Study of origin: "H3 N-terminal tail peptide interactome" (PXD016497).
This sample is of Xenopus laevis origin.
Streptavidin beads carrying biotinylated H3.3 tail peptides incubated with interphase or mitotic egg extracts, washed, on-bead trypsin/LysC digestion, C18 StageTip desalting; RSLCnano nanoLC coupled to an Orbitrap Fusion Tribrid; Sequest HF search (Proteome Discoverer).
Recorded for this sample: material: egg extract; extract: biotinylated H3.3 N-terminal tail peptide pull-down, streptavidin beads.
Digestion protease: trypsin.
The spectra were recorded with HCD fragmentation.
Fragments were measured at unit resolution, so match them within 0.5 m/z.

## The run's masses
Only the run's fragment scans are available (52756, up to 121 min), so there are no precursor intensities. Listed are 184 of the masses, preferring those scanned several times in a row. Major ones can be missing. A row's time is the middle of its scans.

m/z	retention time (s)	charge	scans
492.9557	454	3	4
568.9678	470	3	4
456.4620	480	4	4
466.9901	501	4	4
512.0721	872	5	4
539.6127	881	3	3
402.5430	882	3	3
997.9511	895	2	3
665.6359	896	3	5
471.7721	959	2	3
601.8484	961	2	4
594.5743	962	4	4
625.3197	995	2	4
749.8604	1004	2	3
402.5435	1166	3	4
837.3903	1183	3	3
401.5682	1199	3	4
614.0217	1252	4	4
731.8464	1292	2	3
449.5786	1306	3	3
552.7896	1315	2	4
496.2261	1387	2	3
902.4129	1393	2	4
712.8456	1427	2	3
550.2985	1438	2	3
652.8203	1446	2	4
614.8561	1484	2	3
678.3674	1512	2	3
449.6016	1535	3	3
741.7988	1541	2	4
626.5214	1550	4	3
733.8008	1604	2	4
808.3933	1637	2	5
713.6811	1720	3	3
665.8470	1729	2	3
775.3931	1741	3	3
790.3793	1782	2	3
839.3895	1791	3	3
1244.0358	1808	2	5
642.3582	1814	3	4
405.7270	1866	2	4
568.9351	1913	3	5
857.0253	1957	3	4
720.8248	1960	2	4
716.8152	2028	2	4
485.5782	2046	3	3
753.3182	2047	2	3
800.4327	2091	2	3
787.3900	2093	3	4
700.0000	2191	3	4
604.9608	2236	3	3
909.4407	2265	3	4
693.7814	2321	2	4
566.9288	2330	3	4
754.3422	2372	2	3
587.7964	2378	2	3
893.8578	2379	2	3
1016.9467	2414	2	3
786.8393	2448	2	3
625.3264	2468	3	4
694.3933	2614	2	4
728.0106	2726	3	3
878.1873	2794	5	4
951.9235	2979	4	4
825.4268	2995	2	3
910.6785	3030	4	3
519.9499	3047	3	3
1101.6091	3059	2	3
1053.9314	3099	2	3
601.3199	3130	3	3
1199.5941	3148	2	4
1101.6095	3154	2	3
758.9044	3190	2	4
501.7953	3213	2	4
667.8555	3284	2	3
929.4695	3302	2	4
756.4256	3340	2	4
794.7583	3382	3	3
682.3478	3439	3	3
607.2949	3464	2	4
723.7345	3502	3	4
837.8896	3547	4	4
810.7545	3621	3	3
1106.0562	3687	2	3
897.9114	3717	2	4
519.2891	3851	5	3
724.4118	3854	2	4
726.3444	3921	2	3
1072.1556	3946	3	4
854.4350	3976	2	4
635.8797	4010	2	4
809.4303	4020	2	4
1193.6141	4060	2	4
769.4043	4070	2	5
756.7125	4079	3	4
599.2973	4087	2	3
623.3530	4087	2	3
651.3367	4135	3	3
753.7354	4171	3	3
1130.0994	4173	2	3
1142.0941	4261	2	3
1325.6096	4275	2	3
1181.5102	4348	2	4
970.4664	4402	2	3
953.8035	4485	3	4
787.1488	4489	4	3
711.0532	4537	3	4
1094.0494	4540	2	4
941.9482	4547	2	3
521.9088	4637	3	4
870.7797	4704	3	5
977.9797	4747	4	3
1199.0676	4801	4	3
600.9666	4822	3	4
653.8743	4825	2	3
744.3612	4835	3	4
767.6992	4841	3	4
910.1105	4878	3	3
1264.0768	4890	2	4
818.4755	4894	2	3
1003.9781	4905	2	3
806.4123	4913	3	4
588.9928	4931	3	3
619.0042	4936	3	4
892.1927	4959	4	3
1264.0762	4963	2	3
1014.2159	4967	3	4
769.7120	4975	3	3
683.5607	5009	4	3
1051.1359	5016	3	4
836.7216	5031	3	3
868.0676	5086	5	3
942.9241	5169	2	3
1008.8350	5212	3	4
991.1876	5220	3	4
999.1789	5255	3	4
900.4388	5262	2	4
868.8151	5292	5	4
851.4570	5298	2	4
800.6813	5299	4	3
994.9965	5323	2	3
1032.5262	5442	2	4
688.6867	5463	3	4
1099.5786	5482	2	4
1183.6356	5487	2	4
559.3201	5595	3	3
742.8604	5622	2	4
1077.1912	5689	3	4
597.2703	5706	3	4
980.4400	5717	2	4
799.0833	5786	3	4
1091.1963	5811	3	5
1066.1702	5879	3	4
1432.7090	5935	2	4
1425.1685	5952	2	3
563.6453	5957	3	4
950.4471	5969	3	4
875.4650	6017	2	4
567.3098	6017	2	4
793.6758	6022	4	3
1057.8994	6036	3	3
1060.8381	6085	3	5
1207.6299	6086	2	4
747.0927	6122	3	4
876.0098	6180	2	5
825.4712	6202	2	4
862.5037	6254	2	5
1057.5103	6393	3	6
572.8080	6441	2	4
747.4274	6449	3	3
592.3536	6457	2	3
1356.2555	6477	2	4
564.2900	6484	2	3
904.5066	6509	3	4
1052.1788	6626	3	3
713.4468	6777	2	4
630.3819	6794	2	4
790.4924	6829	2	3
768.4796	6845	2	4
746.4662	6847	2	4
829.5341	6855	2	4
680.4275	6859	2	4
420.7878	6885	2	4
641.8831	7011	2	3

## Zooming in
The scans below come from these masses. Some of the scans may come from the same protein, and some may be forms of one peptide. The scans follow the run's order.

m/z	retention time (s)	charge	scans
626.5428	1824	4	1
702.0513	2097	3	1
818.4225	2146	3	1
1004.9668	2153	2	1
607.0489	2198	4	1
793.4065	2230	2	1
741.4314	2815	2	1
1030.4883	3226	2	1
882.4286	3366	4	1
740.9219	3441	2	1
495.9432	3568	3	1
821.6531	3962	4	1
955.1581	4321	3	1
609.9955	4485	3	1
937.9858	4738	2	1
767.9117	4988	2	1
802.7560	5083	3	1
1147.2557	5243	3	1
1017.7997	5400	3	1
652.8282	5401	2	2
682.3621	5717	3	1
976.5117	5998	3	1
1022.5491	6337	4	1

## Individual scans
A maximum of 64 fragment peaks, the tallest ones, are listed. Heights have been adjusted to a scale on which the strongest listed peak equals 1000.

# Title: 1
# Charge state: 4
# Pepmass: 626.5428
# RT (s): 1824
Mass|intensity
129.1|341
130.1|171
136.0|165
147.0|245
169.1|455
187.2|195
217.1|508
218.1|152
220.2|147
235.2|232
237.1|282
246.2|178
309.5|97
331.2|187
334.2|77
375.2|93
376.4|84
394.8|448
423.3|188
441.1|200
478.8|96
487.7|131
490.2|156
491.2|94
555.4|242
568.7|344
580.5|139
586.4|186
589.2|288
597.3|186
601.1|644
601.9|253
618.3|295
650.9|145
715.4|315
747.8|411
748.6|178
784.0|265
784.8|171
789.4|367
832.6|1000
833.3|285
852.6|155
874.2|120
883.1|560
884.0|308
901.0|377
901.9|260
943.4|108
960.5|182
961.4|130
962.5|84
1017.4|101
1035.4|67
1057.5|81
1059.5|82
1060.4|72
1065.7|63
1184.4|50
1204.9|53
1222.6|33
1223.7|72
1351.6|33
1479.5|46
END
Assigned peaks:
m/z 246.2: y2 +AR
m/z 375.2: y3 +E
m/z 490.2: y4 +D
m/z 618.3: y5 +K
m/z 423.3: y7(2+) +NL
m/z 960.5: y8 +D
m/z 1059.5: y9 +V
m/z 1222.6: y10 +Y
m/z 1351.6: y11 +E
m/z 1479.5: y12 +Q
m/z 784.0: y13(2+) +S
m/z 852.6: y14(2+) +H
m/z 568.7: y14(3+)
m/z 901.0: y15(2+) +P
m/z 601.1: y15(3+)
m/z 187.2: b3(2+) +IMQ
m/z 217.1: a2
m/z 943.4: b16(2+) or y8-NH3
m/z 136.0: imm(Y)
m/z 961.4: y8 13C
Assignment: IMQNTDPHSQEYVDNLKDEAR
Est. probability: 99%
Other contenders: none found
Protein: Eukaryotic translation initiation factor 3 subunit C (eif3c, Q4QR58)

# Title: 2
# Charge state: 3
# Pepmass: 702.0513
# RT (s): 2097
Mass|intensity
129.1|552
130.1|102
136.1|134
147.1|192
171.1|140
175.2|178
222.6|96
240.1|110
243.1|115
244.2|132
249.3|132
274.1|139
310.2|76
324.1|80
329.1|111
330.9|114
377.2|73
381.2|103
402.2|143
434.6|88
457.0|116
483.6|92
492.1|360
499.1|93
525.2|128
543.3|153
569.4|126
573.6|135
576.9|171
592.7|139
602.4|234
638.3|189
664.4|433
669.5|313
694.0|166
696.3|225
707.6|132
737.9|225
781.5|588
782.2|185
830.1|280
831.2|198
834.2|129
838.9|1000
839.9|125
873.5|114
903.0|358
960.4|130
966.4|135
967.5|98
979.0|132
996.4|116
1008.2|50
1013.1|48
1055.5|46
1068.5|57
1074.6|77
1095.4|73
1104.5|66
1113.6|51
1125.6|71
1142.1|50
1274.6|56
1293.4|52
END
Assigned peaks:
m/z 175.2: y1 +R
m/z 737.9: y12(2+)
m/z 781.5: y13(2+) +S
m/z 838.9: y14(2+) +D
m/z 903.0: y15(2+) +K
m/z 996.4: y17(2+) +GE
m/z 664.4: y17(3+)
m/z 171.1: b2 +LG
m/z 543.3: b5 +EKD
m/z 830.1: y14-H2O(2+)
m/z 525.2: b5-H2O
m/z 1104.5: b10-NH3
m/z 602.4: a6 or y15(3+)
m/z 696.3: p-H2O(3+)
m/z 136.1: imm(Y)
Assignment: LGEKDSSLYKPALEELRR
Est. probability: 99%
Other contenders: none found
Protein: 26S proteasome non-ATPase regulatory subunit 2 (MGC83233, Q6NTK4)

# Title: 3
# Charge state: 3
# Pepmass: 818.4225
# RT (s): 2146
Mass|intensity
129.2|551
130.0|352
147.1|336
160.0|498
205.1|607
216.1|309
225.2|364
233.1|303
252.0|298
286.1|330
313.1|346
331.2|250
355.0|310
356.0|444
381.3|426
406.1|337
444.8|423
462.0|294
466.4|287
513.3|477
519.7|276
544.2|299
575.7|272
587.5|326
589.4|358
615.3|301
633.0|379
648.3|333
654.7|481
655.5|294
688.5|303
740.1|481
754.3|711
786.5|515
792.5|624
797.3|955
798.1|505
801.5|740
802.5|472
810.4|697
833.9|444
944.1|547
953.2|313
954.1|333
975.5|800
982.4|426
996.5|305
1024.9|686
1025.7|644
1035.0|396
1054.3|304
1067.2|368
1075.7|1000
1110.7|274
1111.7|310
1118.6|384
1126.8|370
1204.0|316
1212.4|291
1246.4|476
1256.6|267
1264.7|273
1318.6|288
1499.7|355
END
Assigned peaks: -
Assignment: unidentified

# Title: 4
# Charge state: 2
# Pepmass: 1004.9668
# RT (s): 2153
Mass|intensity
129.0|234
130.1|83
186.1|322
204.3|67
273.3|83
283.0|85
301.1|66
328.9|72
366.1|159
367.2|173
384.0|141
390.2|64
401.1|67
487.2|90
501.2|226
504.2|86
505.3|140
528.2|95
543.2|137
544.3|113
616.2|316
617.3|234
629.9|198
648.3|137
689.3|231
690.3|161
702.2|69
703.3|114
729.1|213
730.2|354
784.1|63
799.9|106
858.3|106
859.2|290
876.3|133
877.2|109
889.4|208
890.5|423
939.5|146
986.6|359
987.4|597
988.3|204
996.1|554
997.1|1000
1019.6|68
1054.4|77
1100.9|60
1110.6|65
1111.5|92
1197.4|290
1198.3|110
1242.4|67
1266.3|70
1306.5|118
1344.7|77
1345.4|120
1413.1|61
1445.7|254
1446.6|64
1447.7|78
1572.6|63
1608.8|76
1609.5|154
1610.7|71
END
Assigned peaks:
m/z 204.3: y2 +GK
m/z 367.2: y3 +Y
m/z 1110.6: y9
m/z 1344.7: y11 +FS
m/z 1445.7: y12 +T
m/z 1608.8: y13 +Y
m/z 186.1: b2 +QG
m/z 273.3: b3 +S
m/z 401.1: b4 +Q
m/z 986.6: b9
m/z 384.0: b4-NH3
m/z 648.3: b6-NH3
m/z 996.1: p-H2O(2+)
m/z 1446.6: y12 13C
Assignment: QGSQYTFSSIEREEYGK
Est. probability: 99%
Other contenders: none found
Protein: FACT complex subunit SSRP1 (ssrp1, Q9W602)

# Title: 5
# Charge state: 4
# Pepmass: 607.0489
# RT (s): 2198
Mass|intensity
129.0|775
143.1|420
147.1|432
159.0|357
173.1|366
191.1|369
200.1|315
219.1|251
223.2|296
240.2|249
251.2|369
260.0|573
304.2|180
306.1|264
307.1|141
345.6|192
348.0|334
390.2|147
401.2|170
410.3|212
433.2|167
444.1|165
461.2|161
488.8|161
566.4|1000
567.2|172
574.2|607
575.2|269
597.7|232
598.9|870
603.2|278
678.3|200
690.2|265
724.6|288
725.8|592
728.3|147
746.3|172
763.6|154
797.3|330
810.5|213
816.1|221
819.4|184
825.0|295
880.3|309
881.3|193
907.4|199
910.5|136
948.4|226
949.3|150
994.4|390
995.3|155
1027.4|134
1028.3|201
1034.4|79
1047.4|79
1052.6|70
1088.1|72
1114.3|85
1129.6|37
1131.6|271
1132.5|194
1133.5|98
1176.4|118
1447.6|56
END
Assigned peaks:
m/z 390.2: y3 +SQR
m/z 260.0: y4(2+) +K
m/z 819.4: y7 +EGD
m/z 410.3: y7(2+)
m/z 948.4: y8 +E
m/z 1047.4: y9 +V
m/z 1176.4: y10 +E
m/z 746.3: y12(2+) +WQ
m/z 810.5: y13(2+) +E
m/z 1052.6: y18(2+)
m/z 1088.1: y19(2+) +A
m/z 725.8: y19(3+)
m/z 763.6: y20(3+) +L
m/z 251.2: b2 +HL
m/z 678.3: b7
m/z 223.2: a2
m/z 907.4: a9
m/z 304.2: b3-H2O or b6(2+)
m/z 690.2: y6 or b12(2+)
m/z 159.0: imm(W)
m/z 949.3: y8 13C
Assignment: HLAGEVAKEWQEVEEGDKSQR
Est. probability: 99%
Other contenders: none found
Protein: 26S proteasome non-ATPase regulatory subunit 2 (MGC83233, Q6NTK4)

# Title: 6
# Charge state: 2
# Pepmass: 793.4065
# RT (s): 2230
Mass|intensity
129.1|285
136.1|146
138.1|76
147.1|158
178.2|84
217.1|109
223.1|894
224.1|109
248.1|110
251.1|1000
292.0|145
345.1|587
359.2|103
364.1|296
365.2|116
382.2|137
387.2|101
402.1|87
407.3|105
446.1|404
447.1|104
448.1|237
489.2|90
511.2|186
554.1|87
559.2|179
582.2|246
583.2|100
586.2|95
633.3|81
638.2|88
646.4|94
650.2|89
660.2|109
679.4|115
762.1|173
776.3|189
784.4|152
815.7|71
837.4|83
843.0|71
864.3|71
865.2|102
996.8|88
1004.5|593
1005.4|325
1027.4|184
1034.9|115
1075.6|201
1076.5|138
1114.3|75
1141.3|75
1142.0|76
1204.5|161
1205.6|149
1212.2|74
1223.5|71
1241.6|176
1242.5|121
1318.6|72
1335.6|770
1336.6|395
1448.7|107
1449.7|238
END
Assigned peaks:
m/z 147.1: y1 +K
m/z 248.1: y2 +T
m/z 345.1: y3 +P
m/z 446.1: y4 +T
m/z 559.2: y5 +I
m/z 1004.5: y9
m/z 1075.6: y10 +A
m/z 1204.5: y11 +E
m/z 1335.6: y12 +M
m/z 1448.7: y13 +L
m/z 251.1: b2 +HL
m/z 382.2: b3 +M
m/z 511.2: b4 +E
m/z 582.2: b5 +A
m/z 679.4: b6 +P
m/z 864.3: b8 +AN
m/z 1027.4: b9 +Y
m/z 1241.6: b11 +IT
m/z 129.1: y1-H2O
m/z 1318.6: y12-NH3
m/z 364.1: b3-H2O
m/z 1223.5: b11-H2O
m/z 223.1: a2
m/z 554.1: a5
m/z 784.4: p-H2O(2+)
m/z 136.1: imm(Y)
m/z 447.1: y4 13C
m/z 583.2: b5 13C
m/z 1005.4: y9 13C
m/z 1076.5: y10 13C
m/z 1205.6: y11 13C
m/z 1242.5: b11 13C
m/z 1336.6: y12 13C
Assignment: HLMEAPANYITPTK
Est. probability: 99%
Other contenders: none found
Protein: Cytosol aminopeptidase (lap3.L, Q6NU90)

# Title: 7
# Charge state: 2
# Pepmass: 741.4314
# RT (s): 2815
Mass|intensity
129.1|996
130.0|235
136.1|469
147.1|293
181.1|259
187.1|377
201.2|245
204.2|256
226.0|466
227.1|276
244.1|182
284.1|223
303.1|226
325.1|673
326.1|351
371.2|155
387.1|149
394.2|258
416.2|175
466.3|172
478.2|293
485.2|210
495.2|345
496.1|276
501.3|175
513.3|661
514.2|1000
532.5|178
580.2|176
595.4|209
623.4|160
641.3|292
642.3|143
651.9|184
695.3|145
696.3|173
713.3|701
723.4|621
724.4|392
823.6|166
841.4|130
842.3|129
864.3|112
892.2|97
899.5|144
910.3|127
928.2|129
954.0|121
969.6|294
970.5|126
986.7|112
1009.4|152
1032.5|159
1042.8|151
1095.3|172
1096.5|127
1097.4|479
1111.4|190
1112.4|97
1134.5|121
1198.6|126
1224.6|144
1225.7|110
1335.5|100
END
Assigned peaks:
m/z 147.1: y1 +K
m/z 204.2: y2 +G
m/z 303.1: y3 +V
m/z 416.2: y4 +I
m/z 513.3: y5 +P
m/z 641.3: y6 +Q
m/z 1224.6: y11
m/z 371.2: b3 +KEL
m/z 841.4: b7
m/z 969.6: b8 +Q
m/z 485.2: b8(2+)
m/z 129.1: y1-H2O
m/z 187.1: y2-NH3
m/z 495.2: y5-H2O
m/z 623.4: y6-H2O
m/z 723.4: y7-NH3
m/z 642.3: y6 13C
m/z 970.5: b8 13C
m/z 1225.7: y11 13C
Assignment: KELEEIVQPIVGK
Est. probability: 99%
Other contenders: none found
Protein: Endoplasmic reticulum chaperone BiP (hspa5, Q91883)

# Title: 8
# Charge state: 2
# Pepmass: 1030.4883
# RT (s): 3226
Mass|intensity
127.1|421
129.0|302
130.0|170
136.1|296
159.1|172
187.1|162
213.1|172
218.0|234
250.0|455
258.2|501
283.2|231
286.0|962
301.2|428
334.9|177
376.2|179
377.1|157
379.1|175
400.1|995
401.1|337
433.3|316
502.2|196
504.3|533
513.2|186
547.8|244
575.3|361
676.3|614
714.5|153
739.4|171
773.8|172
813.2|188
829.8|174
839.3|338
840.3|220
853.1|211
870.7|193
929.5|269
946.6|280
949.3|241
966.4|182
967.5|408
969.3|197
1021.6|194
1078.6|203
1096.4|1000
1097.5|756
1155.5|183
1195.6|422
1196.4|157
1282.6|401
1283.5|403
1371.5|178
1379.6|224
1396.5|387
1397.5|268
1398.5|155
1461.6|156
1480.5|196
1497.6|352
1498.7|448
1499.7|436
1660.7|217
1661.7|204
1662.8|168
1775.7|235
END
Assigned peaks:
m/z 218.0: y2 +AK
m/z 376.2: y4 +GT
m/z 433.3: y5 +G
m/z 504.3: y6 +A
m/z 575.3: y7 +A
m/z 676.3: y8 +T
m/z 839.3: y9 +Y
m/z 967.5: y10 +Q
m/z 1096.4: y11 +E
m/z 1195.6: y12 +V
m/z 1282.6: y13 +S
m/z 1396.5: y14 +N
m/z 1497.6: y15 +T
m/z 1660.7: y16 +Y
m/z 286.0: b2 +VW
m/z 400.1: b3 +N
m/z 129.0: y1-H2O
m/z 1379.6: y14-NH3
m/z 258.2: a2
m/z 1021.6: p-H2O(2+)
m/z 136.1: imm(Y)
m/z 159.1: imm(W)
m/z 401.1: b3 13C
m/z 840.3: y9 13C
m/z 1097.5: y11 13C
m/z 1283.5: y13 13C
m/z 1397.5: y14 13C
m/z 1661.7: y16 13C
Assignment: VWNYTNSVEQYTAAGGTAK
Est. probability: 99%
Other contenders: none found
Protein: Argininosuccinate lyase (asl.L, A0A974DQG9)

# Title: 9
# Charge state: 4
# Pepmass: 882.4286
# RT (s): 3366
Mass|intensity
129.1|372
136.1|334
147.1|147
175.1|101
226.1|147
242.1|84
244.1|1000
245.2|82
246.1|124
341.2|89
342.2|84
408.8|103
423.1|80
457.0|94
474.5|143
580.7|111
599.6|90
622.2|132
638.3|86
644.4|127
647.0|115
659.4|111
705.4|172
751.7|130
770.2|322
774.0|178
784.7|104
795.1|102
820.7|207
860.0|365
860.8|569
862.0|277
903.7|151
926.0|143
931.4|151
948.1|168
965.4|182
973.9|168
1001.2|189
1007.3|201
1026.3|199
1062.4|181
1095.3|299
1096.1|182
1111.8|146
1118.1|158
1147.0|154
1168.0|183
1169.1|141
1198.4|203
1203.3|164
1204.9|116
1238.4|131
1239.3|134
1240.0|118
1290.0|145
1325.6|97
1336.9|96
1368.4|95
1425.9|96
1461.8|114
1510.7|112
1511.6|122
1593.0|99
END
Assigned peaks: -
Assignment: no reliable match

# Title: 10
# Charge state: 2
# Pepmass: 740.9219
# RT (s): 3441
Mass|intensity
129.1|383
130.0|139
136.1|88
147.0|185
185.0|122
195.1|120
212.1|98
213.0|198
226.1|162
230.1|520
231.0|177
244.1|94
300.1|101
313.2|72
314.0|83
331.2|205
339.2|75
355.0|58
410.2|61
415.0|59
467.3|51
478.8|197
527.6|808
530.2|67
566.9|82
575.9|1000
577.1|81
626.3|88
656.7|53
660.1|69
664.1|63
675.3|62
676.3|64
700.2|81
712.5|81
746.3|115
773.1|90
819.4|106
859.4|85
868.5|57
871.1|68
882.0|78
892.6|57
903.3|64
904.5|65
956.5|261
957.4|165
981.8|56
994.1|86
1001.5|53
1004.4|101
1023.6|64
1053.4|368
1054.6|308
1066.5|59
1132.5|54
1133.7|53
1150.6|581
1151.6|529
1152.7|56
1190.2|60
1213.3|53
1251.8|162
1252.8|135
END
Assigned peaks:
m/z 147.0: y1 +K
m/z 675.3: y6
m/z 746.3: y7 +A
m/z 859.4: y8 +L
m/z 956.5: y9 +P
m/z 478.8: y9(2+)
m/z 1053.4: y10 +P
m/z 527.6: y10(2+)
m/z 1150.6: y11 +P
m/z 575.9: y11(2+)
m/z 1251.8: y12 +T
m/z 626.3: y12(2+)
m/z 230.1: b2 +TQ
m/z 331.2: b3 +T
m/z 129.1: y1-H2O
m/z 566.9: y11-H2O(2+)
m/z 212.1: b2-H2O
m/z 213.0: b2-NH3
m/z 313.2: b3-H2O
m/z 314.0: b3-NH3
m/z 410.2: b4-H2O
m/z 957.4: y9 13C
m/z 1054.6: y10 13C
m/z 1151.6: y11 13C
m/z 1252.8: y12 13C
Assignment: TQTPPPLASLNITK
Est. probability: 99%
Other contenders: none found
Protein: Protein LSM12 (lsm12, Q6GP89)

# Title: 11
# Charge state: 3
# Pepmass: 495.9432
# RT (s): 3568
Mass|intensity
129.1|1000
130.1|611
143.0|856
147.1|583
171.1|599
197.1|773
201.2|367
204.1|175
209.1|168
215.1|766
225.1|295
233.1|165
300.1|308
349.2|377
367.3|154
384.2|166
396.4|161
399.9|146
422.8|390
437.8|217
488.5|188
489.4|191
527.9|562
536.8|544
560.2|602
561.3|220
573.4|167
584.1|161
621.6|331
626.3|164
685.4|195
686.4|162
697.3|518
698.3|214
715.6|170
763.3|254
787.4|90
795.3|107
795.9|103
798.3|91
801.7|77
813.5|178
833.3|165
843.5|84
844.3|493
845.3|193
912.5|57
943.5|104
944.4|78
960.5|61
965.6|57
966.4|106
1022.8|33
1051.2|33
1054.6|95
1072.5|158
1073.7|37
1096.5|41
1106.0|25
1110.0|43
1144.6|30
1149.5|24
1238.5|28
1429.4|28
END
Assigned peaks:
m/z 147.1: y1 +K
m/z 489.4: y5
m/z 560.2: y6 +A
m/z 697.3: y7 +H
m/z 349.2: y7(2+)
m/z 233.1: y7(3+)
m/z 844.3: y8 +F
m/z 422.8: y8(2+)
m/z 943.5: y9 +V
m/z 1072.5: y10 +E
m/z 536.8: y10(2+)
m/z 621.6: y12(2+) +GL
m/z 300.1: b3 +ELG
m/z 129.1: y1-H2O
m/z 225.1: b2-H2O
m/z 215.1: a2
m/z 561.3: y6 13C
m/z 698.3: y7 13C
m/z 845.3: y8 13C
m/z 944.4: y9 13C
Assignment: ELGLEVFHAGTALK via the M+1 peak
Est. probability: 90%
Other contenders: QRKFHTLEEGLK (prob. 5%)
The fragments do not clearly separate these candidates.
Protein: Trifunctional purine biosynthetic protein adenosine-3 (gart.L, A0A1L8HCS3)

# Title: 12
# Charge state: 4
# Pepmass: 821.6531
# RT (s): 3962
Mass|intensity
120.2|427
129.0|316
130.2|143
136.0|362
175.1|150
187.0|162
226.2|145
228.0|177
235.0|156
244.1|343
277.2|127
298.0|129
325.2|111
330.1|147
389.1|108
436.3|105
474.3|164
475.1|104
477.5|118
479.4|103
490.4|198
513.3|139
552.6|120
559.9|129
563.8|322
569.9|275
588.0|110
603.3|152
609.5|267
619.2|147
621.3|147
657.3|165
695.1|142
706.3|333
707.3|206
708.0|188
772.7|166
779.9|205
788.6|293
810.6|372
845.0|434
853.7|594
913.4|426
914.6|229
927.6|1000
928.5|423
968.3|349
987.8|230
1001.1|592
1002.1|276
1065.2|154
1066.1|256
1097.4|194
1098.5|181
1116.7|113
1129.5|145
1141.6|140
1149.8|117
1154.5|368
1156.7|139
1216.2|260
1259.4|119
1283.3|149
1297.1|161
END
Assigned peaks:
m/z 175.1: y1 +R
m/z 389.1: y3 +LT
m/z 619.2: y5 +ET
m/z 706.3: y6 +S
m/z 968.3: y8 +DF
m/z 1097.4: y9 +E
m/z 1154.5: y10 +G
m/z 1283.3: y11 +E
m/z 228.0: b2 +RA
m/z 810.6: b14(2+)
m/z 569.9: b15(3+) +S
m/z 927.6: b16(2+) +F
m/z 1001.1: b17(2+) +F
m/z 1216.2: b21(2+)
m/z 845.0: b15-H2O(2+)
m/z 129.0: a1
m/z 490.4: y4 or b9(2+)
m/z 853.7: y7 or b15(2+)
m/z 120.2: imm(F)
Assignment: RALSAQHQSRIEIESFFEGEDFSETLTR
Est. probability: 99%
Other contenders: none found
Protein: Endoplasmic reticulum chaperone BiP (hspa5, Q91883)

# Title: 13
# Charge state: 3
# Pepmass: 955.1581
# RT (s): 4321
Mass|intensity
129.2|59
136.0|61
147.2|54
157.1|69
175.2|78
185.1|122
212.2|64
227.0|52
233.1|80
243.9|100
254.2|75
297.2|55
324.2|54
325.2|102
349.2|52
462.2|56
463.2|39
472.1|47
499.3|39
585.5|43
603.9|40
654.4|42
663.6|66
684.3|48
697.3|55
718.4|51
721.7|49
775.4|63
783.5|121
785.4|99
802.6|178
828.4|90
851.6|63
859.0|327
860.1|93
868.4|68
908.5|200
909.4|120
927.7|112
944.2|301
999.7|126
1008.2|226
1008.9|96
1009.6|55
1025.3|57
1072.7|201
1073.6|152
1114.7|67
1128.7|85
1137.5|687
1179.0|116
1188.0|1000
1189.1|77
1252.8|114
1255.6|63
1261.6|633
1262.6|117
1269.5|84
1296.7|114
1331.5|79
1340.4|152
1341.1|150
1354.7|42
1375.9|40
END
Assigned peaks:
m/z 175.2: y1 +R
m/z 499.3: y4 +PNI
m/z 828.4: y7 +EIS
m/z 802.6: y13(2+)
m/z 859.0: y14(2+) +L
m/z 908.5: y15(2+) +V
m/z 944.2: y16(2+) +A
m/z 1008.2: y17(2+) +Q
m/z 1072.7: y18(2+) +E
m/z 1137.5: y19(2+) +E
m/z 1188.0: y20(2+) +T
m/z 1261.6: y21(2+) +F
m/z 1296.7: y22(2+) +A
m/z 1340.4: y23(2+) +S
m/z 1375.9: y24(2+) +A
m/z 185.1: b2 +LA
m/z 254.2: b3-H2O
m/z 325.2: b4-H2O
m/z 1009.6: b18-H2O(2+)
m/z 1179.0: y20-H2O(2+) or y20-NH3(2+)
m/z 136.0: imm(Y)
Assignment: LASAFTEEQAVLYNQRVDEISPNIR
Est. probability: 99%
Other contenders: none found
Protein: Signal recognition particle subunit SRP68 (srp68.S, A0A974BTV9)

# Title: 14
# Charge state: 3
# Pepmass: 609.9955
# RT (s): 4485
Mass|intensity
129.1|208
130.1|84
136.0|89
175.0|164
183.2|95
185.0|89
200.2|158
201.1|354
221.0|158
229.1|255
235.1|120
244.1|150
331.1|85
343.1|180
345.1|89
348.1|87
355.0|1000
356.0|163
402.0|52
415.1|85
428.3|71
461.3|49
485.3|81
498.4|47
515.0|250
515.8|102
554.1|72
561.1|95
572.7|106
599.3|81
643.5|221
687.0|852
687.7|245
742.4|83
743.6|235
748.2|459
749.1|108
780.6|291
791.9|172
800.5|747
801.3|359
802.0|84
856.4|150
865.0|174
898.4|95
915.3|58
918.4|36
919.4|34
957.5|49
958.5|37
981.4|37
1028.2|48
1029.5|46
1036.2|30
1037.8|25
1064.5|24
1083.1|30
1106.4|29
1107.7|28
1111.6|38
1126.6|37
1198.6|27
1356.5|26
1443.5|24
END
Assigned peaks:
m/z 175.0: y1 +R
m/z 331.1: y2 +R
m/z 915.3: y7
m/z 515.0: y8(2+) +I
m/z 572.7: y9(2+) +D
m/z 643.5: y11(2+) +AA
m/z 687.0: y12(2+) +S
m/z 743.6: y13(2+) +I
m/z 800.5: y14(2+) +N
m/z 865.0: y15(2+) +E
m/z 229.1: b2 +VE
m/z 343.1: b3 +N
m/z 898.4: y7-NH3
m/z 1126.6: y9-NH3
m/z 201.1: a2
m/z 428.3: a4
m/z 791.9: y14-NH3(2+) or y14-H2O(2+)
m/z 856.4: y15-NH3(2+) or y15-H2O(2+)
Assignment: VENISAADIAEVVWRR
Est. probability: 99%
Other contenders: none found
Protein: FACT complex subunit SSRP1 (ssrp1, Q9W602)

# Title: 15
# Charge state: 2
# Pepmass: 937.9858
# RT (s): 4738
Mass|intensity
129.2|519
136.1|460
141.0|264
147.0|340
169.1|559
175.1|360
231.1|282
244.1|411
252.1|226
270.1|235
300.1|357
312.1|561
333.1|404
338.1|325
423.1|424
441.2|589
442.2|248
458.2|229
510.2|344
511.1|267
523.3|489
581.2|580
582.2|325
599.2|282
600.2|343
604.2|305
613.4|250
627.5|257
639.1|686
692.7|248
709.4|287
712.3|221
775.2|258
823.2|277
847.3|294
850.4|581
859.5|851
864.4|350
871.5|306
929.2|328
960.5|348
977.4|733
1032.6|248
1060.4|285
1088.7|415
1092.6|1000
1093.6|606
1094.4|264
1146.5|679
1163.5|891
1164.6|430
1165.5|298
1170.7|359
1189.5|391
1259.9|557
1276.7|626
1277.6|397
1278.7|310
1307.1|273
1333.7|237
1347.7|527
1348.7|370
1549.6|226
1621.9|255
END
Assigned peaks:
m/z 175.1: y1 +R
m/z 338.1: y2 +Y
m/z 523.3: y4 +GK
m/z 864.4: y7 +NNI
m/z 977.4: y8 +L
m/z 1092.6: y9 +D
m/z 1163.5: y10 +A
m/z 1276.7: y11 +L
m/z 639.1: y11(2+)
m/z 1347.7: y12 +A
m/z 312.1: b3 +[Gln->pyro-Glu]-QVT
m/z 441.2: b4 +E
m/z 599.2: b6 +SA
m/z 712.3: b7 +L
m/z 423.1: b4-H2O
m/z 510.2: b5-H2O
m/z 581.2: b6-H2O
m/z 929.2: p-H2O(2+)
m/z 136.1: imm(Y)
m/z 1093.6: y9 13C
m/z 1164.6: y10 13C
m/z 1277.6: y11 13C
m/z 1348.7: y12 13C
Assignment: [Gln->pyro-Glu]-QVTESALADLNNIGKYR
Est. probability: 99%
Other contenders: none found
Protein: Cytosol aminopeptidase (lap3.L, Q6NU90)

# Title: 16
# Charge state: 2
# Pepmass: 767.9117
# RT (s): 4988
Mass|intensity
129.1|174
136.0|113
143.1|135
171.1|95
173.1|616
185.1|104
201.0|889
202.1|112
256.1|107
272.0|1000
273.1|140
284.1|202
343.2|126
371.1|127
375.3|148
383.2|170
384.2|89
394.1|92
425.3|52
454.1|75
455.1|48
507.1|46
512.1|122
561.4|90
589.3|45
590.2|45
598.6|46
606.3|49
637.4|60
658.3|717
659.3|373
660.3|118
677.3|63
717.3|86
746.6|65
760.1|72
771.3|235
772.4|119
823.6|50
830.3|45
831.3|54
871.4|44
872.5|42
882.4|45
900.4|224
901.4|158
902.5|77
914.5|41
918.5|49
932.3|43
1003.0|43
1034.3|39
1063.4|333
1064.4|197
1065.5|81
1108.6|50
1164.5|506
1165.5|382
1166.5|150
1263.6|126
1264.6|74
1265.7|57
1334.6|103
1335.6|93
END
Assigned peaks:
m/z 375.3: y3 +VEK
m/z 561.4: y4 +W
m/z 658.3: y5 +P
m/z 771.3: y6 +L
m/z 900.4: y7 +E
m/z 1063.4: y8 +Y
m/z 1164.5: y9 +T
m/z 1263.6: y10 +V
m/z 1334.6: y11 +A
m/z 201.0: b2 +SL
m/z 272.0: b3 +A
m/z 371.1: b4 +V
m/z 129.1: y1-H2O
m/z 882.4: y7-H2O
m/z 454.1: b5-H2O
m/z 173.1: a2
m/z 343.2: a4
m/z 136.0: imm(Y)
m/z 659.3: y5 13C
m/z 772.4: y6 13C
m/z 901.4: y7 13C
m/z 1064.4: y8 13C
m/z 1165.5: y9 13C
m/z 1264.6: y10 13C
m/z 1335.6: y11 13C
Assignment: SLAVTYELPWVEK
Est. probability: 99%
Other contenders: none found
Protein: Replication factor C subunit 2 (XELAEV_18012800mg, A0A974HZ04)

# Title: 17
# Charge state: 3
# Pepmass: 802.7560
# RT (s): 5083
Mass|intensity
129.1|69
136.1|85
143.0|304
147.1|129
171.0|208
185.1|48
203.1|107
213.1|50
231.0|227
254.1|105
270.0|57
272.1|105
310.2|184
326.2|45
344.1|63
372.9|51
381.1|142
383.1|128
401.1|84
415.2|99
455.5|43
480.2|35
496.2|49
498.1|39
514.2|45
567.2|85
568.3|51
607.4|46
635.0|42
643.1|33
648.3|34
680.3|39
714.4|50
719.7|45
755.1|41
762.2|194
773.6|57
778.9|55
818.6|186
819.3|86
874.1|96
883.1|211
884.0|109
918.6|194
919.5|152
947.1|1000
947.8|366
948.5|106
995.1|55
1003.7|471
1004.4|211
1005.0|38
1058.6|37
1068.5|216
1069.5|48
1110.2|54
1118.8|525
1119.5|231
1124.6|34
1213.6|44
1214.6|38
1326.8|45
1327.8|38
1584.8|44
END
Assigned peaks:
m/z 147.1: y1 +K
m/z 310.2: y2 +Y
m/z 381.1: y3 +A
m/z 480.2: y4 +V
m/z 567.2: y5 +S
m/z 680.3: y6 +L
m/z 762.2: y13(2+)
m/z 818.6: y14(2+) +L
m/z 883.1: y15(2+) +E
m/z 918.6: y16(2+) +A
m/z 947.1: y17(2+) +G
m/z 1003.7: y18(2+) +L
m/z 1068.5: y19(2+) +E
m/z 1118.8: y20(2+) +T
m/z 171.0: b2 +AV
m/z 272.1: b3 +T
m/z 401.1: b4 +E
m/z 514.2: b5 +L
m/z 129.1: y1-H2O
m/z 254.1: b3-H2O
m/z 383.1: b4-H2O
m/z 496.2: b5-H2O
m/z 1004.4: b19-H2O(2+)
m/z 143.0: a2
m/z 136.1: imm(Y)
Assignment: AVTELGAELSNEERNLLSVAYK
Est. probability: 99%
Other contenders: none found
Protein: 14-3-3 protein beta/alpha-A (ywhab-a, Q5XHK2) (or a close relative)

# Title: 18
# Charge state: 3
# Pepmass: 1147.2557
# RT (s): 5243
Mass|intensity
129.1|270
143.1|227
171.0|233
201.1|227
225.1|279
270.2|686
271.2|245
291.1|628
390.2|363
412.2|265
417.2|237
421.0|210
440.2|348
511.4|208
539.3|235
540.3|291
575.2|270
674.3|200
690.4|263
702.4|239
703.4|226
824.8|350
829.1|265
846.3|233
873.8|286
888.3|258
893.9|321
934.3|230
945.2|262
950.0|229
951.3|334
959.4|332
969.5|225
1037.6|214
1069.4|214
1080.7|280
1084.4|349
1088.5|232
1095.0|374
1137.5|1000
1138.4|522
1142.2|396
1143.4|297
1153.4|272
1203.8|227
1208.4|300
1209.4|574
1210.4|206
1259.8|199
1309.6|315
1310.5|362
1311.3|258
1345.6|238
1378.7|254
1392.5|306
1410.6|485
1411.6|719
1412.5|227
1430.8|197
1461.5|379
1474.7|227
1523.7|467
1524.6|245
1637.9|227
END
Assigned peaks:
m/z 291.1: y3 +SGK
m/z 390.2: y4 +V
m/z 575.2: y6 +NA
m/z 690.4: y7 +D
m/z 951.3: y9 +NF
m/z 1137.5: y11 +GE
m/z 1208.4: y12 +A
m/z 1309.6: y13 +T
m/z 1410.6: y14 +T
m/z 1523.7: y15 +L
m/z 171.0: b2 +GL
m/z 270.2: b3 +V
m/z 440.2: b5 +LG
m/z 539.3: b6 +V
m/z 702.4: b7 +Y
m/z 1088.5: b10 +EKE
m/z 1345.6: b12 +KE
m/z 1474.7: b13 +E
m/z 846.3: b15(2+) +ES
m/z 129.1: y1-H2O
m/z 934.3: y9-NH3
m/z 143.1: a2
m/z 412.2: a5
m/z 950.0: b17-H2O(2+) or b26-H2O(3+)
m/z 959.4: b17(2+) or b9
m/z 1138.4: y11 13C
m/z 1524.6: y15 13C
Assignment: GLVLGVYEKEKEEESLILTTAGENFDNAVSGK
Est. probability: 99%
Other contenders: none found
Protein: Cytosol aminopeptidase (lap3.L, Q6NU90)

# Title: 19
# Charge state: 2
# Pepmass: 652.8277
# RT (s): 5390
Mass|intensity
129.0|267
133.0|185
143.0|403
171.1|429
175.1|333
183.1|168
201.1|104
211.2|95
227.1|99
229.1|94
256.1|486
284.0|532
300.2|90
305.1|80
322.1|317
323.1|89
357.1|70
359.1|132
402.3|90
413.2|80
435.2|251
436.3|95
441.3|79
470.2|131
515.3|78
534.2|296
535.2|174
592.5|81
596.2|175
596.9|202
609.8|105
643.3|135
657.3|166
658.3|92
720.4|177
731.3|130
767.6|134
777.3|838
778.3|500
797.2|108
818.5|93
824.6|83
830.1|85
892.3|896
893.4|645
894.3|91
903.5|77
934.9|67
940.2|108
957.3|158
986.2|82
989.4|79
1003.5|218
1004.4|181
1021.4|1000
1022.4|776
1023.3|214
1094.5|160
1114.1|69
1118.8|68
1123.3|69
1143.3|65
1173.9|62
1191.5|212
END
Assigned peaks:
m/z 175.1: y1 +R
m/z 322.1: y2 +F
m/z 435.2: y3 +L
m/z 534.2: y4 +V
m/z 720.4: y6 +GE
m/z 777.3: y7 +G
m/z 892.3: y8 +D
m/z 1021.4: y9 +E
m/z 1191.5: y11 +GL
m/z 596.2: y11(2+)
m/z 171.1: b2 +[Acetyl]-AG
m/z 284.0: b3 +L
m/z 413.2: b4 +E
m/z 305.1: y2-NH3
m/z 1003.5: y9-H2O
m/z 143.0: a2
m/z 256.1: a3
m/z 436.3: y3 13C
m/z 778.3: y7 13C
m/z 893.4: y8 13C
m/z 1022.4: y9 13C
Assignment: [Acetyl]-AGLEDGGEVLFR
Est. probability: 99%
Other contenders: none found
Protein: LOC398438 protein (LOC398438, Q7ZXB0)

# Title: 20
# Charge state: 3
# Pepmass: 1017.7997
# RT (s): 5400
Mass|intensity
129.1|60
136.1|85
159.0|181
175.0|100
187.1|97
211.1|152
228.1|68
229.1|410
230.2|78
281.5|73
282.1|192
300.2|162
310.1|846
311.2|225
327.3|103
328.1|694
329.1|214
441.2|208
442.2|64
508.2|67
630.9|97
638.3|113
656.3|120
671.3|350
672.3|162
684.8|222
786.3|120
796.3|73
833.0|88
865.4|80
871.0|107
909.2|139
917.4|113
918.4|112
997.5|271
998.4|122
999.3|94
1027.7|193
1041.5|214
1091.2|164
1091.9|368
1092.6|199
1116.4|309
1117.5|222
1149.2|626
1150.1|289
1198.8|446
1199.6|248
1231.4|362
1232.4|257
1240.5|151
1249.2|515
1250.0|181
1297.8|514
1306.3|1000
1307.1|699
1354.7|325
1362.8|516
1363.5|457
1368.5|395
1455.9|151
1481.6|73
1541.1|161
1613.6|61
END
Assigned peaks:
m/z 175.0: y1 +R
m/z 508.2: y4 +YGI
m/z 671.3: y5 +Y
m/z 786.3: y6 +D
m/z 917.4: y7 +M
m/z 1116.4: y9 +AQ
m/z 1231.4: y10 +D
m/z 1368.5: y11 +H
m/z 684.8: y11(2+)
m/z 1481.6: y12 +I
m/z 997.5: y16(2+)
m/z 1091.9: y18(2+) +TS
m/z 1149.2: y19(2+) +D
m/z 1198.8: y20(2+) +V
m/z 1249.2: y21(2+) +T
m/z 833.0: y21(3+)
m/z 1306.3: y22(2+) +N
m/z 871.0: y22(3+)
m/z 1362.8: y23(2+) +I
m/z 1455.9: y25(2+) +SV
m/z 229.1: b2 +[Acetyl]-VS
m/z 328.1: b3 +V
m/z 441.2: b4 +I
m/z 656.3: b6 +NT
m/z 211.1: b2-H2O
m/z 310.1: b3-H2O
m/z 638.3: b6-H2O
m/z 300.2: a3
m/z 1240.5: y21-NH3(2+) or y21-H2O(2+)
m/z 136.1: imm(Y)
m/z 442.2: b4 13C
m/z 672.3: y5 13C
m/z 1117.5: y9 13C
m/z 1232.4: y10 13C
Assignment: [Acetyl]-VSVINTVDTSHEDMIHDAQMDYYGIR
Est. probability: 99%
Other contenders: none found
Protein: Protein SEC13 homolog (XELAEV_18023937mg, A0A974D7I0)

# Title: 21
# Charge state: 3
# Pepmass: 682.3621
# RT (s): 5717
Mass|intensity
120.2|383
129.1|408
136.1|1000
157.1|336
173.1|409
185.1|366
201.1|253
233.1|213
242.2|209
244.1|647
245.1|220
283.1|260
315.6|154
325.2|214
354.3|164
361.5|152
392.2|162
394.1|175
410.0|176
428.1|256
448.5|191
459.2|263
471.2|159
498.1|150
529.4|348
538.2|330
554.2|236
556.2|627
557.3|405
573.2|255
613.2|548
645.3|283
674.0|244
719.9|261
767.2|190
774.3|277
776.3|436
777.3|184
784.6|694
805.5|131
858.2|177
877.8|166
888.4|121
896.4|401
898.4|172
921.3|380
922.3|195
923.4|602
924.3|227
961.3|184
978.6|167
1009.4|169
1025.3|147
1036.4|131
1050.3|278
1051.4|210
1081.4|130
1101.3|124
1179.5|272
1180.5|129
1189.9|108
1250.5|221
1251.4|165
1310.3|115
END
Assigned peaks:
m/z 459.2: y5
m/z 556.2: y6 +P
m/z 613.2: y7 +G
m/z 776.3: y8 +Y
m/z 923.4: y9 +F
m/z 1036.4: y10 +L
m/z 201.1: b2 +SL
m/z 896.4: b9
m/z 1009.4: b10 +L
m/z 921.3: b18(2+)
m/z 538.2: y6-H2O
m/z 554.2: b6-H2O
m/z 173.1: a2
m/z 120.2: imm(F)
m/z 136.1: imm(Y)
m/z 777.3: y8 13C
m/z 924.3: y9 13C
Assignment: SLQGADLPNLLFYGPPGTGK
Est. probability: 90%
Other contenders: none found
Protein: Replication factor C subunit 4 (rfc4.L, Q76LD2)

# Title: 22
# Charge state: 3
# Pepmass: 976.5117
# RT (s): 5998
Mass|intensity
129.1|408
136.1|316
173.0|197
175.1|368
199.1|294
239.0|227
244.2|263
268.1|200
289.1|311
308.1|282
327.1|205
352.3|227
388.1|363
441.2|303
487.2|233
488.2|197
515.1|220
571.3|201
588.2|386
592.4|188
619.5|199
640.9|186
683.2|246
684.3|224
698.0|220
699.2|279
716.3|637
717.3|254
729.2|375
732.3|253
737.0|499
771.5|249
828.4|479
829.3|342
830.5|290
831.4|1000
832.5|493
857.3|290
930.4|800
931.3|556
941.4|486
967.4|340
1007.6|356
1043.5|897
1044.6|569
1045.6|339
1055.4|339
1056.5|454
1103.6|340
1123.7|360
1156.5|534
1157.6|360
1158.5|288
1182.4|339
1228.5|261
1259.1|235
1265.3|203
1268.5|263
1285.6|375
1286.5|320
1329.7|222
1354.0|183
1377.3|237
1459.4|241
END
Assigned peaks:
m/z 175.1: y1 +R
m/z 289.1: y2 +N
m/z 388.1: y3 +V
m/z 487.2: y4 +V
m/z 244.2: y4(2+)
m/z 588.2: y5 +T
m/z 716.3: y6 +Q
m/z 930.4: y8 +VD
m/z 1043.5: y9 +L
m/z 1285.6: y11 +EI
m/z 239.0: b2 +TH
m/z 515.1: b4 +LY
m/z 729.2: b6 +TL
m/z 828.4: b7 +V
m/z 941.4: b8 +L
m/z 1055.4: b9 +N
m/z 1377.3: b24(2+)
m/z 571.3: y5-NH3
m/z 699.2: y6-NH3
m/z 831.4: y7 or y14(2+)
m/z 1156.5: y10 or y20(2+)
m/z 136.1: imm(Y)
m/z 717.3: y6 13C
m/z 931.3: y8 13C
m/z 1044.6: y9 13C
m/z 1286.5: y11 13C
Assignment: THLYTLVLNPDNNFEILVDQTVVNR
Est. probability: 99%
Other contenders: none found
Protein: Calnexin (canx.S, Q7ZXJ1)

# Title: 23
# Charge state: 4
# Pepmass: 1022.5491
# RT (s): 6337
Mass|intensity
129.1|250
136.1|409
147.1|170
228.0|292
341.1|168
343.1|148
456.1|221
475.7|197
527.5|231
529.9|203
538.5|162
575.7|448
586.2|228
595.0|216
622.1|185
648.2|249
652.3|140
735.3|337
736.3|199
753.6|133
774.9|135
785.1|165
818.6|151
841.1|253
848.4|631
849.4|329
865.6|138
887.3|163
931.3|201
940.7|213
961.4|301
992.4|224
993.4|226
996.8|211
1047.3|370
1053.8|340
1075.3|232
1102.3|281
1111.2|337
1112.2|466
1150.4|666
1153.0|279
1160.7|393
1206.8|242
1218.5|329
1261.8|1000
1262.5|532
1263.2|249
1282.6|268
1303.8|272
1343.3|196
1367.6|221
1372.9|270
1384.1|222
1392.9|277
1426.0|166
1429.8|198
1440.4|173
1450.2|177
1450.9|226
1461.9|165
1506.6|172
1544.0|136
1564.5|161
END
Against scan 10, this peptide measures about 2606.34 Da heavier. Recurring here: that scan's y1, y10, y10(2+), y11 and y11(2+).
Assigned peaks:
m/z 147.1: y1 +K
m/z 1053.8: y10
m/z 527.5: y10(2+)
m/z 1150.4: y11 +P
m/z 575.7: y11(2+)
m/z 1111.2: y20(2+)
m/z 1160.7: y21(2+) +V
m/z 1218.5: y22(2+) +D
m/z 1261.8: y23(2+) +S
m/z 1392.9: y25(2+) +YV
m/z 1450.2: y26(2+) +D
m/z 1506.6: y27(2+) +L
m/z 622.1: b6
m/z 735.3: b7 +L
m/z 848.4: b8 +L
m/z 961.4: b9 +L
m/z 538.5: b10(2+) +N
m/z 595.0: b11(2+) +L
m/z 1303.8: b12 +D
m/z 652.3: b12(2+)
m/z 129.1: y1-H2O
m/z 343.1: y3-H2O
m/z 1102.3: y20-H2O(2+)
m/z 136.1: imm(Y)
m/z 736.3: b7 13C
m/z 849.4: b8 13C
Assignment: ANHADILLLNLDYVSDVEVINERTQTPPPLASLNITK
Est. probability: 99%
Other contenders: none found
Protein: Protein LSM12 (lsm12, Q6GP89)

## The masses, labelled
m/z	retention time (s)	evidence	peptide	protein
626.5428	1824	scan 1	IMQNTDPHSQEYVDNLKDEAR	eif3c
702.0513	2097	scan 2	LGEKDSSLYKPALEELRR	26S proteasome non-ATPase regulatory subunit 2 (Q6NTK4)
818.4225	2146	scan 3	unknown	-
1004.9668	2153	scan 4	QGSQYTFSSIEREEYGK	ssrp1
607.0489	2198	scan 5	HLAGEVAKEWQEVEEGDKSQR	26S proteasome non-ATPase regulatory subunit 2 (Q6NTK4)
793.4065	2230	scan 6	HLMEAPANYITPTK	lap3.L
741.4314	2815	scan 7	KELEEIVQPIVGK	hspa5
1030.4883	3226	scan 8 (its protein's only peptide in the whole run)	VWNYTNSVEQYTAAGGTAK	asl.L (rests on one peptide)
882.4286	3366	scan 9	unknown	-
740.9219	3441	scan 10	TQTPPPLASLNITK	lsm12
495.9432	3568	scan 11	ELGLEVFHAGTALK via the M+1 peak	gart.L
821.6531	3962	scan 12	RALSAQHQSRIEIESFFEGEDFSETLTR	hspa5
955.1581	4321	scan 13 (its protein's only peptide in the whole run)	LASAFTEEQAVLYNQRVDEISPNIR	srp68.S (rests on one peptide)
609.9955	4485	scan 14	VENISAADIAEVVWRR	ssrp1
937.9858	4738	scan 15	[Gln->pyro-Glu]-QVTESALADLNNIGKYR	lap3.L
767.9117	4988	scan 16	SLAVTYELPWVEK	Replication factor C subunit 2 (A0A974HZ04)
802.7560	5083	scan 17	AVTELGAELSNEERNLLSVAYK	ywhab-a (or a close relative)
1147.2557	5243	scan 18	GLVLGVYEKEKEEESLILTTAGENFDNAVSGK	lap3.L
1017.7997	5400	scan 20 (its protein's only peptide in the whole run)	[Acetyl]-VSVINTVDTSHEDMIHDAQMDYYGIR	Protein SEC13 homolog (A0A974D7I0) (rests on one peptide)
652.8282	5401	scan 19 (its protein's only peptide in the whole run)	[Acetyl]-AGLEDGGEVLFR	LOC398438 protein (Q7ZXB0) (rests on one peptide)
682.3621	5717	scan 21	SLQGADLPNLLFYGPPGTGK	rfc4.L
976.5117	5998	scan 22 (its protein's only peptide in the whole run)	THLYTLVLNPDNNFEILVDQTVVNR	canx.S (rests on one peptide)
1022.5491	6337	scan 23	ANHADILLLNLDYVSDVEVINERTQTPPPLASLNITK	lsm12

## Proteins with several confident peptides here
- Scans 2 and 5: 2 peptides of 26S proteasome non-ATPase regulatory subunit 2 (MGC83233, Q6NTK4). These scans cover residues 56-73 and 154-174 of its 897 residues.
- Scans 4 and 14: 2 peptides of FACT complex subunit SSRP1 (ssrp1, Q9W602). These scans cover residues 40-55 and 397-413 of its 693 residues.
- Scans 6, 15 and 18: 3 peptides of Cytosol aminopeptidase (lap3.L, Q6NU90). These scans cover residues 9-40, 175-188 and 415-431 of its 495 residues.
- Scans 7 and 12: 2 peptides of Endoplasmic reticulum chaperone BiP (hspa5, Q91883). These scans cover residues 298-325 and 622-634 of its 658 residues.
- Scans 10 and 23: 2 peptides of Protein LSM12 (lsm12, Q6GP89). These scans cover residues 49-85 of its 194 residues.